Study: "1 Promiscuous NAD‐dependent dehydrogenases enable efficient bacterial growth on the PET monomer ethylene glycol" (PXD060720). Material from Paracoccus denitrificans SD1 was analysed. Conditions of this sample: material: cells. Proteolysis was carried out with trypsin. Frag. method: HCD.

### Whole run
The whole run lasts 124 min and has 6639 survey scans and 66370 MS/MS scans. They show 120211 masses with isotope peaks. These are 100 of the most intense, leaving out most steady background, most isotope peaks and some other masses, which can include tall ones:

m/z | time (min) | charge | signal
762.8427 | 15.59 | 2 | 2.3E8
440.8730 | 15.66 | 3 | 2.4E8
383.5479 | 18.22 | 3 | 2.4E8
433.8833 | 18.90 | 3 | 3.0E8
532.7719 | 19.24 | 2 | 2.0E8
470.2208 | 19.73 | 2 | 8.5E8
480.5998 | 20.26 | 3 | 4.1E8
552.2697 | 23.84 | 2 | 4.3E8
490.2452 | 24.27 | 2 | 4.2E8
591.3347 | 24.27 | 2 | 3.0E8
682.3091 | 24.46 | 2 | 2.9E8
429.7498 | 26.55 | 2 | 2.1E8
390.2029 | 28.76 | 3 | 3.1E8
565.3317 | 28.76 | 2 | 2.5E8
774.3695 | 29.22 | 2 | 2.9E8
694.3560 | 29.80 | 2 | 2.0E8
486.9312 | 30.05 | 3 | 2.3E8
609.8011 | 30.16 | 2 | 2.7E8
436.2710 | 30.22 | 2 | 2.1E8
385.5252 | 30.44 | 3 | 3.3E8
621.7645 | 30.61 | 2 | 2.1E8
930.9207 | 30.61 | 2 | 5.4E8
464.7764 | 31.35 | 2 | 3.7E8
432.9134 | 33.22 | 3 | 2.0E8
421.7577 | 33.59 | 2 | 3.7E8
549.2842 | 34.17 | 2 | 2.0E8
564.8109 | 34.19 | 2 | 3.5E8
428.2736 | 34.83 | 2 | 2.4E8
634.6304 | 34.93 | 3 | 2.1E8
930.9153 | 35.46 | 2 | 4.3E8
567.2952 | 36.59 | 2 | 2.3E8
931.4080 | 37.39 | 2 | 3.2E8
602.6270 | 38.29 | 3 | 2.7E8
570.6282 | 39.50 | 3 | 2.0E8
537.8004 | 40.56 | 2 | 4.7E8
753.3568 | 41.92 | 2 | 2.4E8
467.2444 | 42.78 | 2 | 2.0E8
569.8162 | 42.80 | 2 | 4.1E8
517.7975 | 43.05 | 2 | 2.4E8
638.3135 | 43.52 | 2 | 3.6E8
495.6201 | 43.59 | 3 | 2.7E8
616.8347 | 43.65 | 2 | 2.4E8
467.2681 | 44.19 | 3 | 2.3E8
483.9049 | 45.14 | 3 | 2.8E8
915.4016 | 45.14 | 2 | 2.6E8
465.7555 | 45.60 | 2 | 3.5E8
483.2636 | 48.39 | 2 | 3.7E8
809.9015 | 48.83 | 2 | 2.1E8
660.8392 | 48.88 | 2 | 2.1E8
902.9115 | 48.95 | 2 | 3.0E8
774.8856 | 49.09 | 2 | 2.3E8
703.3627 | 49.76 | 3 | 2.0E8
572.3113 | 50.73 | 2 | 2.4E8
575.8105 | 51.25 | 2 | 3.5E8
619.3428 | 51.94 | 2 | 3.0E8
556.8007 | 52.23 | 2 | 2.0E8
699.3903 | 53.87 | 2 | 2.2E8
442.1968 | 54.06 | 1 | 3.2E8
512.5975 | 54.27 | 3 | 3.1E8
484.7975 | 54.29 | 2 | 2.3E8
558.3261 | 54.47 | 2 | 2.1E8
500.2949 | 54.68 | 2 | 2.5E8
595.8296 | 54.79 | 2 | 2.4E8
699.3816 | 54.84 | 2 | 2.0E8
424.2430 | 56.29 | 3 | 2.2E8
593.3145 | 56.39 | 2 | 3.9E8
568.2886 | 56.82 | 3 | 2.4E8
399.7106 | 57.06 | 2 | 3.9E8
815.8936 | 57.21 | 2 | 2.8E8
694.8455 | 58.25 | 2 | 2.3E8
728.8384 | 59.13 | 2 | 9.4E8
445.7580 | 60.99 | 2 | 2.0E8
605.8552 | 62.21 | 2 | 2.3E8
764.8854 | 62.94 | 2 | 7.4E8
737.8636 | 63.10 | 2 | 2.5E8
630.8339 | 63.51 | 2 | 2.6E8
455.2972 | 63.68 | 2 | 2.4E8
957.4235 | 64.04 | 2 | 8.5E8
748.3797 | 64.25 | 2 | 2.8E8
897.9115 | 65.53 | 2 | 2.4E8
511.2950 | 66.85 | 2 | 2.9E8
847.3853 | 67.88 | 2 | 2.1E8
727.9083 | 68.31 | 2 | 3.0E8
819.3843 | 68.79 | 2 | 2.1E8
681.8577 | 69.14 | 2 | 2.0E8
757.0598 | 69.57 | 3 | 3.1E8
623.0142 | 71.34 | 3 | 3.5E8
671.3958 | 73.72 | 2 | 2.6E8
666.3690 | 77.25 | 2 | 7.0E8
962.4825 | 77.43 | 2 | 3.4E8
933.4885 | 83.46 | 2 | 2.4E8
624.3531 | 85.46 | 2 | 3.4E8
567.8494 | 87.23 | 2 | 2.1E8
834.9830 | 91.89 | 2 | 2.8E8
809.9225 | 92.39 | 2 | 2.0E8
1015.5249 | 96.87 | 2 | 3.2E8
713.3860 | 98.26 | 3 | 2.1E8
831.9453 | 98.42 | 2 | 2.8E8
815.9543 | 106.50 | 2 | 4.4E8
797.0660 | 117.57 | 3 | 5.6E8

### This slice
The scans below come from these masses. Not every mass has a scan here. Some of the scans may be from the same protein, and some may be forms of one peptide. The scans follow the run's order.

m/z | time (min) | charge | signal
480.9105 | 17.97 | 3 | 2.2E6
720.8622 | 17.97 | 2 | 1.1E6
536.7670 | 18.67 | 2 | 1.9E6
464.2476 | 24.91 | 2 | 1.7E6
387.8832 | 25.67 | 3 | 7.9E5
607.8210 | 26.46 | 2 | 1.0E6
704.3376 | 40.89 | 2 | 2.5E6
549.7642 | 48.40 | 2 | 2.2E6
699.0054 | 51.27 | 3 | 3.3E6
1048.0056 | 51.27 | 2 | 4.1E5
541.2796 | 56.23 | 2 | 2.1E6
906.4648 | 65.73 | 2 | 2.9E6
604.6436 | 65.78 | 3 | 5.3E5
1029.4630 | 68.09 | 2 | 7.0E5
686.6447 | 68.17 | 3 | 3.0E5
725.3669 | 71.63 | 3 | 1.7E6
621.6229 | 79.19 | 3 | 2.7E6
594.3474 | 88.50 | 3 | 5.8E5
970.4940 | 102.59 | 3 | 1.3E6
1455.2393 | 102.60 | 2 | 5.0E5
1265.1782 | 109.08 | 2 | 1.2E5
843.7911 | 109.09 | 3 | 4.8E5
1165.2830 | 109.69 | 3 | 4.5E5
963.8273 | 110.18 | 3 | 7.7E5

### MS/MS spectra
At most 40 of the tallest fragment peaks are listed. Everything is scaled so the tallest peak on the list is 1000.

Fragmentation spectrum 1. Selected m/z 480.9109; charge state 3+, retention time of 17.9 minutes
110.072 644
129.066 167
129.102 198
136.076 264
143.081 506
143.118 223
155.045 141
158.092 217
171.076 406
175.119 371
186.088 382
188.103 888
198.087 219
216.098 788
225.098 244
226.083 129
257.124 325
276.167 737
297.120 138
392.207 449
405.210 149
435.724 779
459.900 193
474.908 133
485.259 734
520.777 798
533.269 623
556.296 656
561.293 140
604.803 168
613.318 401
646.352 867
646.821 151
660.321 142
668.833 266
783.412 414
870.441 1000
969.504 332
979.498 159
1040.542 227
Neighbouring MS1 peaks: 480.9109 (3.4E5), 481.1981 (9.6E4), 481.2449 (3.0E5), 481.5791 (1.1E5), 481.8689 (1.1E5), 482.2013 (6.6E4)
First choice: NTNAAVSHLQETR - firm
From: Extracellular solute-binding protein, family 1 (Pden_4658, A1BB25)
Identified fragments:
imm. H: 110.072
int AA: 143.081
y1-NH3: 158.092
y1: 175.119
int NA: 186.088
a2: 188.103
b2-H2O: 198.087
b2: 216.098
int SH: 225.098
int NAA: 257.124
y2: 276.167
y6++: 392.207
y3: 405.210
y7++: 435.724
precursor-H2O+++: 474.908
y8++: 485.259
y9++: 520.777
y4: 533.269
y10++: 556.296
y11-NH3++: 604.803
y11++: 613.318
y5: 646.352
y6: 783.412
y7: 870.441
y8: 969.504
y9: 1040.542

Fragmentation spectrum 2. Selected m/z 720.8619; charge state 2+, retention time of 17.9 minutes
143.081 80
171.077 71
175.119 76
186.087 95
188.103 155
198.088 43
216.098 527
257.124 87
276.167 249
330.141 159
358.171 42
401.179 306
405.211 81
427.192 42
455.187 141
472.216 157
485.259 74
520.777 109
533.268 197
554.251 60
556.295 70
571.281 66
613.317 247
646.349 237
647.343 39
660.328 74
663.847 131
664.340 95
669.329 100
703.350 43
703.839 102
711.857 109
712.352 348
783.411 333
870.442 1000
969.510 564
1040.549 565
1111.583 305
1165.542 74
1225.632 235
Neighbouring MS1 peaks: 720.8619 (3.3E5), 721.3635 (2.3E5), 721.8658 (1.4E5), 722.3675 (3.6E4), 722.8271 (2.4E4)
The same neutral mass as scan 1, in a different charge state and at about the same time. Shared peaks include that scan's y6, y7, y8, y8++, y9, y9++, y10++ and y11++.
First choice: NTNAAVSHLQETR - firm
From: Extracellular solute-binding protein, family 1 (Pden_4658, A1BB25)
Identified fragments:
int AA: 143.081
y1: 175.119
int NA: 186.087
a2: 188.103
b2-H2O: 198.088
b2: 216.098
int NAA: 257.124
y2: 276.167
b3: 330.141
int TNAA: 358.171
b4: 401.179
y3: 405.211
b5-NH3: 455.187
b5: 472.216
y8++: 485.259
y9++: 520.777
y4: 533.268
b6-NH3: 554.251
y10++: 556.295
b6: 571.281
y11++: 613.317
y5: 646.349
y12++: 663.847
precursor-H2O++: 711.857
precursor-NH3++: 712.352
y6: 783.411
y7: 870.442
y8: 969.510
y9: 1040.549
y10: 1111.583
y11: 1225.632

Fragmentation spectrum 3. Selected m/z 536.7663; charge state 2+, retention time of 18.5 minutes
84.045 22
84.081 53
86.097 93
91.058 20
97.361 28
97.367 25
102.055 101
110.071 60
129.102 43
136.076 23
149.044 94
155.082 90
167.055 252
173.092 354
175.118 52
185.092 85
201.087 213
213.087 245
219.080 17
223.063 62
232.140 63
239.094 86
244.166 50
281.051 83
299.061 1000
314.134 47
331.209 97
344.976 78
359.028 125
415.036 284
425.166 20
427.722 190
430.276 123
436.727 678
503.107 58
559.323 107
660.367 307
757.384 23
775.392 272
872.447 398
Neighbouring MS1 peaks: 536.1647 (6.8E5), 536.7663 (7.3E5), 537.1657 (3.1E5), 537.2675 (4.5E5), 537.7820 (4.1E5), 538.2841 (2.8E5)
First choice: AEPDTEVVGR - firm
From: Extracellular solute-binding protein, family 1 (Pden_4658, A1BB25)
Identified fragments:
imm. E-H2O: 84.045
imm. E: 102.055
a2: 173.092
y1: 175.118
int PD-CO: 185.092
b2: 201.087
int PD: 213.087
y2: 232.140
int PDT: 314.134
y3: 331.209
y8-H2O++: 427.722
y4: 430.276
y8++: 436.727
y5: 559.323
y6: 660.367
y7-H2O: 757.384
y7: 775.392
y8: 872.447

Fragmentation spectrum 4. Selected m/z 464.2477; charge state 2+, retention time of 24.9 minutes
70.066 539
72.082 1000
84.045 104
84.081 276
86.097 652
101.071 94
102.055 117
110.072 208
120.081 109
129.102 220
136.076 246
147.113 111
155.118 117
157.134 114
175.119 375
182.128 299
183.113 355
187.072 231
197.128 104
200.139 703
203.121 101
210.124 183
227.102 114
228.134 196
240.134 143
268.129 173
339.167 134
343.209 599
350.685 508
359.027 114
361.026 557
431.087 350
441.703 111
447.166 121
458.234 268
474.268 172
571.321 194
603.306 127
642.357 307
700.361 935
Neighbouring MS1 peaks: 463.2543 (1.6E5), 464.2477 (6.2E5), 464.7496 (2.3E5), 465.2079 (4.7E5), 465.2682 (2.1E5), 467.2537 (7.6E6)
First choice: EGVAIDPAR - firm
From: ATP-dependent dethiobiotin synthetase BioD (bioD, A1B658)
Identified fragments:
imm. P: 70.066
imm. V: 72.082
imm. E-H2O: 84.045
imm. L/I: 86.097
a1: 102.055
y1: 175.119
b2: 187.072
int GVA: 228.134
b3-H2O: 268.129
b4-H2O: 339.167
y3: 343.209
y4: 458.234
y5: 571.321
y6: 642.357

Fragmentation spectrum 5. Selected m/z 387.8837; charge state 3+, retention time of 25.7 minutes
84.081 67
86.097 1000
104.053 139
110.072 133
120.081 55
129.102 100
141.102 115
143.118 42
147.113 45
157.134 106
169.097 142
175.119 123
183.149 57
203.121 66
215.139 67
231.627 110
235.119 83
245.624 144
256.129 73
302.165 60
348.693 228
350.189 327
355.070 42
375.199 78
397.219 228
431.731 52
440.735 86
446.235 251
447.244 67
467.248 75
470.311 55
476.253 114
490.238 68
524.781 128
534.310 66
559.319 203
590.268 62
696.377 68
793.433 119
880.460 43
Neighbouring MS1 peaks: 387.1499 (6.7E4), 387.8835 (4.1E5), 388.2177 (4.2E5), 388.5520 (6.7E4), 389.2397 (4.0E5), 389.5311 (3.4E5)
First choice: LPASPHLAAER - firm
From: ATP-dependent dethiobiotin synthetase BioD (bioD, A1B658)
Identified fragments:
imm. L/I: 86.097
imm. H: 110.072
int PA-CO: 141.102
int PA: 169.097
y1: 175.119
a2: 183.149
int PH: 235.119
int PAS: 256.129
b6++: 302.165
y6++: 348.693
y10+++: 350.189
y3: 375.199
y7++: 397.219
y8-H2O++: 431.731
y8++: 440.735
y4: 446.235
y9-H2O++: 467.248
y9++: 476.253
int PASPH: 490.238
y10++: 524.781
y5: 559.319
y6: 696.377
y7: 793.433
y8: 880.460

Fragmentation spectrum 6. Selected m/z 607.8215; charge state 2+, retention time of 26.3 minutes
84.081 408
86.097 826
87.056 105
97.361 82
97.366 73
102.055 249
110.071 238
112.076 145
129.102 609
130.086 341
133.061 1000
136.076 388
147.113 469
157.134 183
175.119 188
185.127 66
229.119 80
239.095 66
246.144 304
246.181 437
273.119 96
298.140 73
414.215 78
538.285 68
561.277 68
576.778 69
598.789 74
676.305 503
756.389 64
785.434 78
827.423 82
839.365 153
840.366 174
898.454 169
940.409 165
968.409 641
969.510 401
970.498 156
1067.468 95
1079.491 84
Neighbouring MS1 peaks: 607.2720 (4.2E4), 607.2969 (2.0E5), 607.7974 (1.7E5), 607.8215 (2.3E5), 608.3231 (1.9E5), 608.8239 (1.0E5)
First choice: AKELADQAAALN - fair
From: Extracellular solute-binding protein, family 1 (Pden_4658, A1BB25), if the peptide is right
Identified fragments:
imm. K-NH3: 84.081
imm. L/I: 86.097
imm. N: 87.056
imm. E: 102.055
y1: 133.061
y2-NH3: 229.119
y2: 246.144
b8++: 414.215
b7: 756.389
b8: 827.423
b9: 898.454
b10: 969.510
Another precursor seems to contribute: RFAADDYEVK (2+), giving y1 147.113, y2 246.181, y4 538.285, b5 561.277, b6 676.305, b7 839.365, b8 968.409

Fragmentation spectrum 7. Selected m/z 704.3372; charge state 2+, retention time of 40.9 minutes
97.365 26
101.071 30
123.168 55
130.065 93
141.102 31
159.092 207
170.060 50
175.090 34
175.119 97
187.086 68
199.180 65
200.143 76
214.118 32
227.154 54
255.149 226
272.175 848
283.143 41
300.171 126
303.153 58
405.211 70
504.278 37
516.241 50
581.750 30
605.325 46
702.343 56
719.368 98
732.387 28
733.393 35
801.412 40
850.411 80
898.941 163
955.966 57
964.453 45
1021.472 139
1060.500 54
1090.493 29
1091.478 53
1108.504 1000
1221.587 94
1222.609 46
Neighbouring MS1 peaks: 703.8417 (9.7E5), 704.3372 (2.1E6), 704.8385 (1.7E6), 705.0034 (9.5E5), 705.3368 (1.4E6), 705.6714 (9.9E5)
First choice: WISGNMNTVTER - firm
From: Extracellular solute-binding protein, family 1 (Pden_4658, A1BB25)
Identified fragments:
imm. W: 159.092
y1: 175.119
a2: 272.175
b2: 300.171
y3: 405.211
y4: 504.278
y5: 605.325
y6-NH3: 702.343
y6: 719.368
y7: 850.411
y8: 964.453
y9: 1021.472
y10-H2O: 1090.493
y10-NH3: 1091.478
y10: 1108.504
y11: 1221.587

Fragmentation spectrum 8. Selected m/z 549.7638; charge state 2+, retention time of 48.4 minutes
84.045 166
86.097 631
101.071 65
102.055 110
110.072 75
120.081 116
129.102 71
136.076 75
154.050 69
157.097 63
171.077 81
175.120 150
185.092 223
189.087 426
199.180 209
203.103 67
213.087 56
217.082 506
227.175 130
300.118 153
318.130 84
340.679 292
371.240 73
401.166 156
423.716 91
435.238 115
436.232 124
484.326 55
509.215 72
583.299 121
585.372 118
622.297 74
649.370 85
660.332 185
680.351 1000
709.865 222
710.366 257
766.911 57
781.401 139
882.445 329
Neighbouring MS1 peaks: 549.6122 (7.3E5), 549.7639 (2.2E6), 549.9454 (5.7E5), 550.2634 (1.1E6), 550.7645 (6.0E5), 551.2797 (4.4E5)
First choice: SETTPFGFGR - good
Identified fragments:
imm. E-H2O: 84.045
imm. E: 102.055
imm. F: 120.081
y1: 175.120
int TT-H2O: 185.092
a2: 189.087
int TT: 203.103
b2: 217.082
b3-H2O: 300.118
b3: 318.130
y6++: 340.679
b4-H2O: 401.166
y4: 436.232
y5: 583.299
y6: 680.351
y7: 781.401
y8: 882.445

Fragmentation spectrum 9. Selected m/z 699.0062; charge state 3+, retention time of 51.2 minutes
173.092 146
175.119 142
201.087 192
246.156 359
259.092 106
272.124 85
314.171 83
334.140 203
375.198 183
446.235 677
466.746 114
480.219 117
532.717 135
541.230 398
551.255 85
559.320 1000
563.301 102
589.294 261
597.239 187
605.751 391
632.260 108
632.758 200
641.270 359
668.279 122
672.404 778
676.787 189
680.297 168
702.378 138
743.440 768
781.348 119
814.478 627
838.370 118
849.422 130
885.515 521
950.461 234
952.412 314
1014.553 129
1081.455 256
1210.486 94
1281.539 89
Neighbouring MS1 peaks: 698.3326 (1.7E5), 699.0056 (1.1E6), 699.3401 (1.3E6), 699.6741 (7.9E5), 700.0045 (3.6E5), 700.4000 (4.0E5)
First choice: AEAAHAETGNEEAAALIAEAR - firm
From: Extracellular solute-binding protein, family 1 (Pden_4658, A1BB25)
Identified fragments:
a2: 173.092
y1: 175.119
b2: 201.087
y2: 246.156
int EE: 259.092
b3: 272.124
int IAE: 314.171
y3: 375.198
y4: 446.235
b5: 480.219
b11-NH3++: 532.717
b11++: 541.230
b6: 551.255
y5: 559.320
y11-H2O++: 563.301
b12-NH3++: 597.239
b12++: 605.751
b13-H2O++: 632.260
b13-NH3++: 632.758
b13++: 641.270
b14-NH3++: 668.279
y6: 672.404
b14++: 676.787
b7: 680.297
y7: 743.440
b8: 781.348
y8: 814.478
b9: 838.370
y9: 885.515
b10: 952.412
y10: 1014.553
b11: 1081.455
b12: 1210.486
b13: 1281.539

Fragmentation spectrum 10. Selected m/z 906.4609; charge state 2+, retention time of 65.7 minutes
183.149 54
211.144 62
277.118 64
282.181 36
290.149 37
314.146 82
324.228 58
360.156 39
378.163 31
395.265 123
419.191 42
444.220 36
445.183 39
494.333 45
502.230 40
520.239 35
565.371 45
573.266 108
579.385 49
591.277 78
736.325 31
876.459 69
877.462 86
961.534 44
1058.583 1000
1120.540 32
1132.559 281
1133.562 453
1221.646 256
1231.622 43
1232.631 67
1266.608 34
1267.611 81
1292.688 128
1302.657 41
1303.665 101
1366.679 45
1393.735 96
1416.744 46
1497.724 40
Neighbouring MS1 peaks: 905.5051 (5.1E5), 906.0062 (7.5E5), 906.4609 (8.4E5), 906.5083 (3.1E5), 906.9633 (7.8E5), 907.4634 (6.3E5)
First choice: AAFETAYPGTTLEVVSR - good
From: Extracellular solute-binding protein, family 1 (Pden_4658, A1BB25)
Identified fragments:
int FE: 277.118
b3: 290.149
int FET-H2O: 360.156
int FET: 378.163
b4: 419.191
b5-H2O: 502.230
b5: 520.239
b6-H2O: 573.266
b6: 591.277
b7-H2O: 736.325
y9: 961.534
y10: 1058.583
y11: 1221.646
y12: 1292.688
y13: 1393.735

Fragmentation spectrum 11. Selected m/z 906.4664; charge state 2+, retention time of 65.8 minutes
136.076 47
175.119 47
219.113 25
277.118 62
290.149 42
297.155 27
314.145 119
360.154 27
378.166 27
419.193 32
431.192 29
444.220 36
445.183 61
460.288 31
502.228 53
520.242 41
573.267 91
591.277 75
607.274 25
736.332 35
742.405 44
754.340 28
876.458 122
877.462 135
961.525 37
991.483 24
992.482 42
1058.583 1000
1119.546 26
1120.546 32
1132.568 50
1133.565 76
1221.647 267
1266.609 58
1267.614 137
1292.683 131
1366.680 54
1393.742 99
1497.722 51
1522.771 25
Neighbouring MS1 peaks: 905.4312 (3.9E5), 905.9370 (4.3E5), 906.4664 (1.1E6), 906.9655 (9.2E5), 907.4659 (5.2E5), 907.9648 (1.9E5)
Same precursor as scan 10 and at about the same time. The peaks in common include that scan's b4, b5, b6, y9, y10, y11, y12 and y13.
First choice: AAFETAYPGTTLEVVSR - good
From: Extracellular solute-binding protein, family 1 (Pden_4658, A1BB25)
Identified fragments:
imm. Y: 136.076
y1: 175.119
int AF: 219.113
int FE: 277.118
b3: 290.149
int FET-H2O: 360.154
int FET: 378.166
b4: 419.193
y4: 460.288
b5-H2O: 502.228
b5: 520.242
b6-H2O: 573.267
b6: 591.277
b7-H2O: 736.332
b7: 754.340
y9: 961.525
y10: 1058.583
y11: 1221.647
y12: 1292.683
y13: 1393.742
y14: 1522.771

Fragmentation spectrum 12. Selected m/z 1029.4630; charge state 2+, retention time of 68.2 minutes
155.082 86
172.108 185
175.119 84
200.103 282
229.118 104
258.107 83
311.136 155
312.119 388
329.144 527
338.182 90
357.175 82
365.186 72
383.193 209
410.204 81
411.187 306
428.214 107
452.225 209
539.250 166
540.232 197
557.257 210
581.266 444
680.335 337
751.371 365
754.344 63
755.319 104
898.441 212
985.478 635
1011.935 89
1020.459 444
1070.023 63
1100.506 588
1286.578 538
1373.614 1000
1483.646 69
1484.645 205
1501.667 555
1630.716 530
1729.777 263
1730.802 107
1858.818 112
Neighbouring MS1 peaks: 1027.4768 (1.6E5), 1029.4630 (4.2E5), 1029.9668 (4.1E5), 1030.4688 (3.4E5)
First choice: QAEVEQSWDSFAVENYR - firm
From: Extracellular solute-binding protein, family 1 (Pden_4658, A1BB25)
Identified fragments:
a2: 172.108
y1: 175.119
b2: 200.103
int EV: 229.118
int EQ: 258.107
b3-H2O: 311.136
b3-NH3: 312.119
b3: 329.144
y2: 338.182
int VEQ: 357.175
b4-H2O: 410.204
b4-NH3: 411.187
b4: 428.214
y3: 452.225
b5-H2O: 539.250
b5-NH3: 540.232
b5: 557.257
y4: 581.266
y5: 680.335
y6: 751.371
b7-H2O: 754.344
b7-NH3: 755.319
y7: 898.441
y8: 985.478
precursor-H2O++: 1020.459
y9: 1100.506
y10: 1286.578
y11: 1373.614
y12-H2O: 1483.646
y12-NH3: 1484.645
y12: 1501.667
y13: 1630.716
y14: 1729.777
y15: 1858.818

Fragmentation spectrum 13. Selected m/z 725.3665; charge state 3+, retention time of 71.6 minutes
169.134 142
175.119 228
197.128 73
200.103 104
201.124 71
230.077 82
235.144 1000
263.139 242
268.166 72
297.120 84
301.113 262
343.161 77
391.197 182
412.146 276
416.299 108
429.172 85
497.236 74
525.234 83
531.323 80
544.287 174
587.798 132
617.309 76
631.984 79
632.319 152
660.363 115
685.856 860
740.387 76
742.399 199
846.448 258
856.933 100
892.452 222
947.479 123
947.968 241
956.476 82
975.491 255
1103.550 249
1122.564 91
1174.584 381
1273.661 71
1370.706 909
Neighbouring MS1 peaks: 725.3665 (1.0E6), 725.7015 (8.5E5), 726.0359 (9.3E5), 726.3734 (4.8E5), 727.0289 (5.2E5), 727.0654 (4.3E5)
First choice: YVQANDLPVAQEWEDLKR - firm
From: Extracellular solute-binding protein, family 1 (Pden_4658, A1BB25)
Identified fragments:
int PV-CO: 169.134
y1: 175.119
int PV: 197.128
int QA: 200.103
int ND: 230.077
a2: 235.144
b2: 263.139
int PVA: 268.166
int AND: 301.113
int NDL: 343.161
b3: 391.197
y3: 416.299
int QAND: 429.172
y4: 531.323
y9++: 587.798
y5: 660.363
y11++: 685.856
y12++: 742.399
y6: 846.448
y14++: 856.933
y15++: 892.452
y16-H2O++: 947.479
y16-NH3++: 947.968
y16++: 956.476
y7: 975.491
y8: 1103.550
y9: 1174.584
y10: 1273.661
y11: 1370.706

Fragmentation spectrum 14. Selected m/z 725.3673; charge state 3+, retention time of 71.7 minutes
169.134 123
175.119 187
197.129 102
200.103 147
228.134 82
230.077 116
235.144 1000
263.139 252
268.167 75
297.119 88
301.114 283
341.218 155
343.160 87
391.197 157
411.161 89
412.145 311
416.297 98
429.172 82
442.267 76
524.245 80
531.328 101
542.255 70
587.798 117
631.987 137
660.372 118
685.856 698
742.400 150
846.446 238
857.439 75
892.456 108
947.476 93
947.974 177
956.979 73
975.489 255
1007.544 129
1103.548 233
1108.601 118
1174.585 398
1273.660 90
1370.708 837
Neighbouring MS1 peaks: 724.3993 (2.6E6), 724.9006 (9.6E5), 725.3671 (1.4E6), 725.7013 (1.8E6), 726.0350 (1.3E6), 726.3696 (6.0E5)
The same precursor as scan 13 and at about the same time. The peaks in common include that scan's y8, y9, y9++, y10, y11, y11++, y12++ and y15++.
First choice: YVQANDLPVAQEWEDLKR - firm
From: Extracellular solute-binding protein, family 1 (Pden_4658, A1BB25)
Identified fragments:
int PV-CO: 169.134
y1: 175.119
int PV: 197.129
int QA: 200.103
int VQ: 228.134
int ND: 230.077
a2: 235.144
b2: 263.139
int PVA: 268.167
int AND: 301.114
int NDL: 343.160
b3: 391.197
y3: 416.297
int QAND: 429.172
y4: 531.328
y9++: 587.798
y5: 660.372
y11++: 685.856
y12++: 742.400
y6: 846.446
y15++: 892.456
y16-H2O++: 947.476
y16-NH3++: 947.974
y7: 975.489
y8: 1103.548
y9: 1174.585
y10: 1273.660
y11: 1370.708

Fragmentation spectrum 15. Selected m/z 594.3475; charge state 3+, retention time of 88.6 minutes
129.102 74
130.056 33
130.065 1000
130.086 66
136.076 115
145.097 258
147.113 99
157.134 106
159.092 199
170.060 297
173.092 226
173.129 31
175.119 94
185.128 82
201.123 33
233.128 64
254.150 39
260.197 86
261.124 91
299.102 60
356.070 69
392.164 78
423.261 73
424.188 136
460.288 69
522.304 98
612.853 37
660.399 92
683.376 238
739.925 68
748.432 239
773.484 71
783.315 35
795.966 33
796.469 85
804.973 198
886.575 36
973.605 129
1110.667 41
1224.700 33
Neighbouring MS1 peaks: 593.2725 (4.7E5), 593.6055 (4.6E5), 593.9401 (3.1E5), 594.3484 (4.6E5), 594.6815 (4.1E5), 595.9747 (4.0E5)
First choice: TALGTINHSLLSLTALR - firm
From: ATP-dependent dethiobiotin synthetase BioD (bioD, A1B658)
Identified fragments:
a2: 145.097
b2: 173.092
y1: 175.119
y4: 460.288
y11++: 612.853
y6: 660.399
y14-NH3++: 739.925
y14++: 748.432
y7: 773.484
y15-H2O++: 795.966
y15-NH3++: 796.469
y15++: 804.973
y8: 886.575
y9: 973.605
y10: 1110.667
y11: 1224.700

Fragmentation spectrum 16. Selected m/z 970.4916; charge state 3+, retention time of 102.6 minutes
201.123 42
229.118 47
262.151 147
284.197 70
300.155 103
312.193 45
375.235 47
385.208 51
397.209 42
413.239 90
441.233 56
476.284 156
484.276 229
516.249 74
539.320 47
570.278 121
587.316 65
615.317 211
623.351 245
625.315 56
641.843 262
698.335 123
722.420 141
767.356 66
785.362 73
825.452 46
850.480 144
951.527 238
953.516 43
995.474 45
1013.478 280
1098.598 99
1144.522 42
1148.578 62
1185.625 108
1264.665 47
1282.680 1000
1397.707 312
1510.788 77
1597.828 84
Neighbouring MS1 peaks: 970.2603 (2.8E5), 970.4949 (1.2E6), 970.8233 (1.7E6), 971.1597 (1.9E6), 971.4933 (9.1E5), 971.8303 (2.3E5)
First choice: ALVEAMPITEEQSLDPSFTQVFTISR - firm
From: Extracellular solute-binding protein, family 1 (Pden_4658, A1BB25)
Identified fragments:
int SL: 201.123
int VE: 229.118
y2: 262.151
b3: 284.197
int VEA: 300.155
int PIT: 312.193
y3: 375.235
b4: 413.239
int PITE: 441.233
y4: 476.284
b5: 484.276
int PITEE: 570.278
b6: 615.317
y5: 623.351
y11++: 641.843
int PITEEQ: 698.335
y6: 722.420
b8: 825.452
y7: 850.480
y8: 951.527
y9: 1098.598
y10: 1185.625
y11-H2O: 1264.665
y11: 1282.680
y12: 1397.707
y13: 1510.788
y14: 1597.828

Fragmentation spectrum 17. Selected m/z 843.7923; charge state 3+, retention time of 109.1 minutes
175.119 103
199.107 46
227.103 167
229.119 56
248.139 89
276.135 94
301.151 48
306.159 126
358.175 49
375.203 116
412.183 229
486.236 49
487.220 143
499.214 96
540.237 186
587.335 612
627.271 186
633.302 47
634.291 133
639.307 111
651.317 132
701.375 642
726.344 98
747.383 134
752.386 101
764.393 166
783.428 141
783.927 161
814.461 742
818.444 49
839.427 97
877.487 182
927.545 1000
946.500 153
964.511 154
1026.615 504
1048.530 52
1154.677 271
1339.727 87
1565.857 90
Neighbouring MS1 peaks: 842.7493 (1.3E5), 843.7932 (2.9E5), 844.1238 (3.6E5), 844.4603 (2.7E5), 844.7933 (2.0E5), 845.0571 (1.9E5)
First choice: QFVEFLLSPEGQQVLLNPAIMR - firm
From: Extracellular solute-binding protein, family 1 (Pden_4658, A1BB25)
Identified fragments:
y1: 175.119
int PE-CO: 199.107
int PE: 227.103
int VE: 229.119
a2: 248.139
b2: 276.135
y2: 306.159
b3-NH3: 358.175
b3: 375.203
int PEGQ: 412.183
b4-H2O: 486.236
b4-NH3: 487.220
y5: 587.335
b5-H2O: 633.302
b5-NH3: 634.291
int PEGQQV: 639.307
b5: 651.317
y6: 701.375
b6: 764.393
y14++: 783.428
y14++ iso1: 783.927
y7: 814.461
b7: 877.487
y8: 927.545
b8-H2O: 946.500
b8: 964.511
y9: 1026.615
y10: 1154.677
y14: 1565.857

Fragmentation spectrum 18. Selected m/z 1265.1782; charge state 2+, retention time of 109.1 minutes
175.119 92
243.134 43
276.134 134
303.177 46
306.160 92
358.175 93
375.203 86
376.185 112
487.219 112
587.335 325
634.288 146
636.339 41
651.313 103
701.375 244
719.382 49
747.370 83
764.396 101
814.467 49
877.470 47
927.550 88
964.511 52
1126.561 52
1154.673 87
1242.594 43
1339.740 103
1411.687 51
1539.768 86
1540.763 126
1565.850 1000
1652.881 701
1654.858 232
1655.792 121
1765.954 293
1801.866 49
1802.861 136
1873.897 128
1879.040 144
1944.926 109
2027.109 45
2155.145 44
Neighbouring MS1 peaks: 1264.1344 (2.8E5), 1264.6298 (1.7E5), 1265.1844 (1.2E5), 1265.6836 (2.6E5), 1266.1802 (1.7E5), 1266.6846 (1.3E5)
The same neutral mass as scan 17, at another charge and at about the same time. Recurring here: that scan's y1, y2, y5, y6, y7, y8, y10 and y14.
First choice: QFVEFLLSPEGQQVLLNPAIMR - firm
From: Extracellular solute-binding protein, family 1 (Pden_4658, A1BB25)
Identified fragments:
y1: 175.119
b2: 276.134
y2: 306.160
b3-NH3: 358.175
b3: 375.203
int FVE: 376.185
b4-NH3: 487.219
y5: 587.335
b5-NH3: 634.288
b5: 651.313
y6: 701.375
b6-NH3: 747.370
b6: 764.396
y7: 814.467
b7: 877.470
y8: 927.550
b8: 964.511
y10: 1154.673
y12: 1339.740
y14: 1565.850
y15: 1652.881
y16: 1765.954
y17: 1879.040
y19: 2155.145

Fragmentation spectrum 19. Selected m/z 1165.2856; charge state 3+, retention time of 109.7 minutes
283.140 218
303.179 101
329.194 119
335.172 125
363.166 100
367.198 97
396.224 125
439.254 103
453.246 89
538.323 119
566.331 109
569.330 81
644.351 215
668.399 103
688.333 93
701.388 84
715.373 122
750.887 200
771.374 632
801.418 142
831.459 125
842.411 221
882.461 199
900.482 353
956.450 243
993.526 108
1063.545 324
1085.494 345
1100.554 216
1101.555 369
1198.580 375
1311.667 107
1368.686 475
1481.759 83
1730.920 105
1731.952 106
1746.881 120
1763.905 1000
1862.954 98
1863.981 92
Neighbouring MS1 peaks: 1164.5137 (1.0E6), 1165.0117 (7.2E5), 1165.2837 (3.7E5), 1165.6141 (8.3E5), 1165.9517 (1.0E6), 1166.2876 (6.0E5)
First choice: ASGFPVELVYPSVTAIVPANIGIIENAPNQEGAR - good
From: Extracellular solute-binding protein, family 1 (Pden_4658, A1BB25)
Identified fragments:
int PAN: 283.140
y3: 303.179
a4: 335.172
b4: 363.166
int PANI: 396.224
int PVEL: 439.254
int PANIG: 453.246
int PVELV: 538.323
int PANIGI: 566.331
int PSVTAI: 569.330
b7: 688.333
int PVELVY: 701.388
y7: 771.374
b8: 801.418
y8: 842.411
y17++: 882.461
b9: 900.482
y9: 956.450
b10: 1063.545
y10: 1085.494
y11: 1198.580
y12: 1311.667
y13: 1368.686
y14: 1481.759
b17: 1730.920
y17-NH3: 1746.881
y17: 1763.905
y18: 1862.954

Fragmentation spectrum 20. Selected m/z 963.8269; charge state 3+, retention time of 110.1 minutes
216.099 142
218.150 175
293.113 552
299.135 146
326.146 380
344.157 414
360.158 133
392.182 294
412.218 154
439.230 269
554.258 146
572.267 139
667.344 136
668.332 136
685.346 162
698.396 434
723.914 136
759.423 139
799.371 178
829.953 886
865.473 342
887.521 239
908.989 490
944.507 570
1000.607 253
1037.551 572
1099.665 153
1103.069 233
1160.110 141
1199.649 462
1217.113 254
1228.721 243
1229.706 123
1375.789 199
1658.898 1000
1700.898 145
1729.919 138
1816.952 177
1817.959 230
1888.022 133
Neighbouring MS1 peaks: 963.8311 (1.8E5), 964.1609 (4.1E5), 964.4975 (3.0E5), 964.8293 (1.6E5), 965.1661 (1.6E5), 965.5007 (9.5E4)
First choice: GANTIDLMWASAPDAFEVLKEEGLLAK - firm
From: Extracellular solute-binding protein, family 1 (Pden_4658, A1BB25)
Identified fragments:
int NT: 216.099
y2: 218.150
b4-H2O: 326.146
b4: 344.157
int DLM: 360.158
b5-H2O: 439.230
b6-H2O: 554.258
b6: 572.267
b7-H2O: 667.344
b7-NH3: 668.332
b7: 685.346
y13++: 723.914
y7: 759.423
b8-NH3: 799.371
y15++: 829.953
y16++: 865.473
y8: 887.521
y17++: 908.989
y18++: 944.507
y9: 1000.607
y19++: 1037.551
y10: 1099.665
y20++: 1103.069
y22++: 1217.113
y11: 1228.721
y12: 1375.789
y15: 1658.898
y16: 1729.919
y17: 1816.952
y17 iso1: 1817.959
y18: 1888.022

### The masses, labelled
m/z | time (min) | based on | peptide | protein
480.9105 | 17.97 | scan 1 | NTNAAVSHLQETR | Extracellular solute-binding protein, family 1 (A1BB25)
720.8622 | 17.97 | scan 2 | NTNAAVSHLQETR | Extracellular solute-binding protein, family 1 (A1BB25)
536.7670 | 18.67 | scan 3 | AEPDTEVVGR | Extracellular solute-binding protein, family 1 (A1BB25)
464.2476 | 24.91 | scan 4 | EGVAIDPAR | bioD
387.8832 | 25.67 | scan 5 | LPASPHLAAER | bioD
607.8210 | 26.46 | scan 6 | AKELADQAAALN (uncertain) | Extracellular solute-binding protein, family 1 (A1BB25), if the peptide is right
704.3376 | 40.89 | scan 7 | WISGNMNTVTER | Extracellular solute-binding protein, family 1 (A1BB25)
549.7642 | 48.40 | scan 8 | SETTPFGFGR | -
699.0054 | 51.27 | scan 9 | AEAAHAETGNEEAAALIAEAR | Extracellular solute-binding protein, family 1 (A1BB25)
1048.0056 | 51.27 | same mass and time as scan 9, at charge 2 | AEAAHAETGNEEAAALIAEAR | Extracellular solute-binding protein, family 1 (A1BB25)
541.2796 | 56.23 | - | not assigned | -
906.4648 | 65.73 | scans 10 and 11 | AAFETAYPGTTLEVVSR | Extracellular solute-binding protein, family 1 (A1BB25)
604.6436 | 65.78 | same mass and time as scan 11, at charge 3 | AAFETAYPGTTLEVVSR | Extracellular solute-binding protein, family 1 (A1BB25)
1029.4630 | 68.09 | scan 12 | QAEVEQSWDSFAVENYR | Extracellular solute-binding protein, family 1 (A1BB25)
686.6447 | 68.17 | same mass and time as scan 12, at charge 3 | QAEVEQSWDSFAVENYR | Extracellular solute-binding protein, family 1 (A1BB25)
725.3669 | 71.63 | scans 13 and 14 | YVQANDLPVAQEWEDLKR | Extracellular solute-binding protein, family 1 (A1BB25)
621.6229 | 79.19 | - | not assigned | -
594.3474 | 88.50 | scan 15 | TALGTINHSLLSLTALR | bioD
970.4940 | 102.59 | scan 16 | ALVEAMPITEEQSLDPSFTQVFTISR | Extracellular solute-binding protein, family 1 (A1BB25)
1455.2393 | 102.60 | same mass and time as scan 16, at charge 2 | ALVEAMPITEEQSLDPSFTQVFTISR | Extracellular solute-binding protein, family 1 (A1BB25)
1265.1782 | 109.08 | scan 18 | QFVEFLLSPEGQQVLLNPAIMR | Extracellular solute-binding protein, family 1 (A1BB25)
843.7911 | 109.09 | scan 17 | QFVEFLLSPEGQQVLLNPAIMR | Extracellular solute-binding protein, family 1 (A1BB25)
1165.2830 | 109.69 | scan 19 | ASGFPVELVYPSVTAIVPANIGIIENAPNQEGAR | Extracellular solute-binding protein, family 1 (A1BB25)
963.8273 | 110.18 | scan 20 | GANTIDLMWASAPDAFEVLKEEGLLAK | Extracellular solute-binding protein, family 1 (A1BB25)

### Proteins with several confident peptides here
- Scans 1, 2, 3, 7, 9, 10, 11, 12, 13, 14, 16, 17, 18, 19 and 20: 11 peptides of Extracellular solute-binding protein, family 1 (Pden_4658, A1BB25). These scans cover residues 40-96, 136-153, 193-204, 232-287 and 354-427 of its 440 residues. Scan 6 may belong here too.
- Scans 4, 5 and 15: 3 peptides of ATP-dependent dethiobiotin synthetase BioD (bioD, A1B658). These scans cover residues 61-80 and 124-140 of its 202 residues.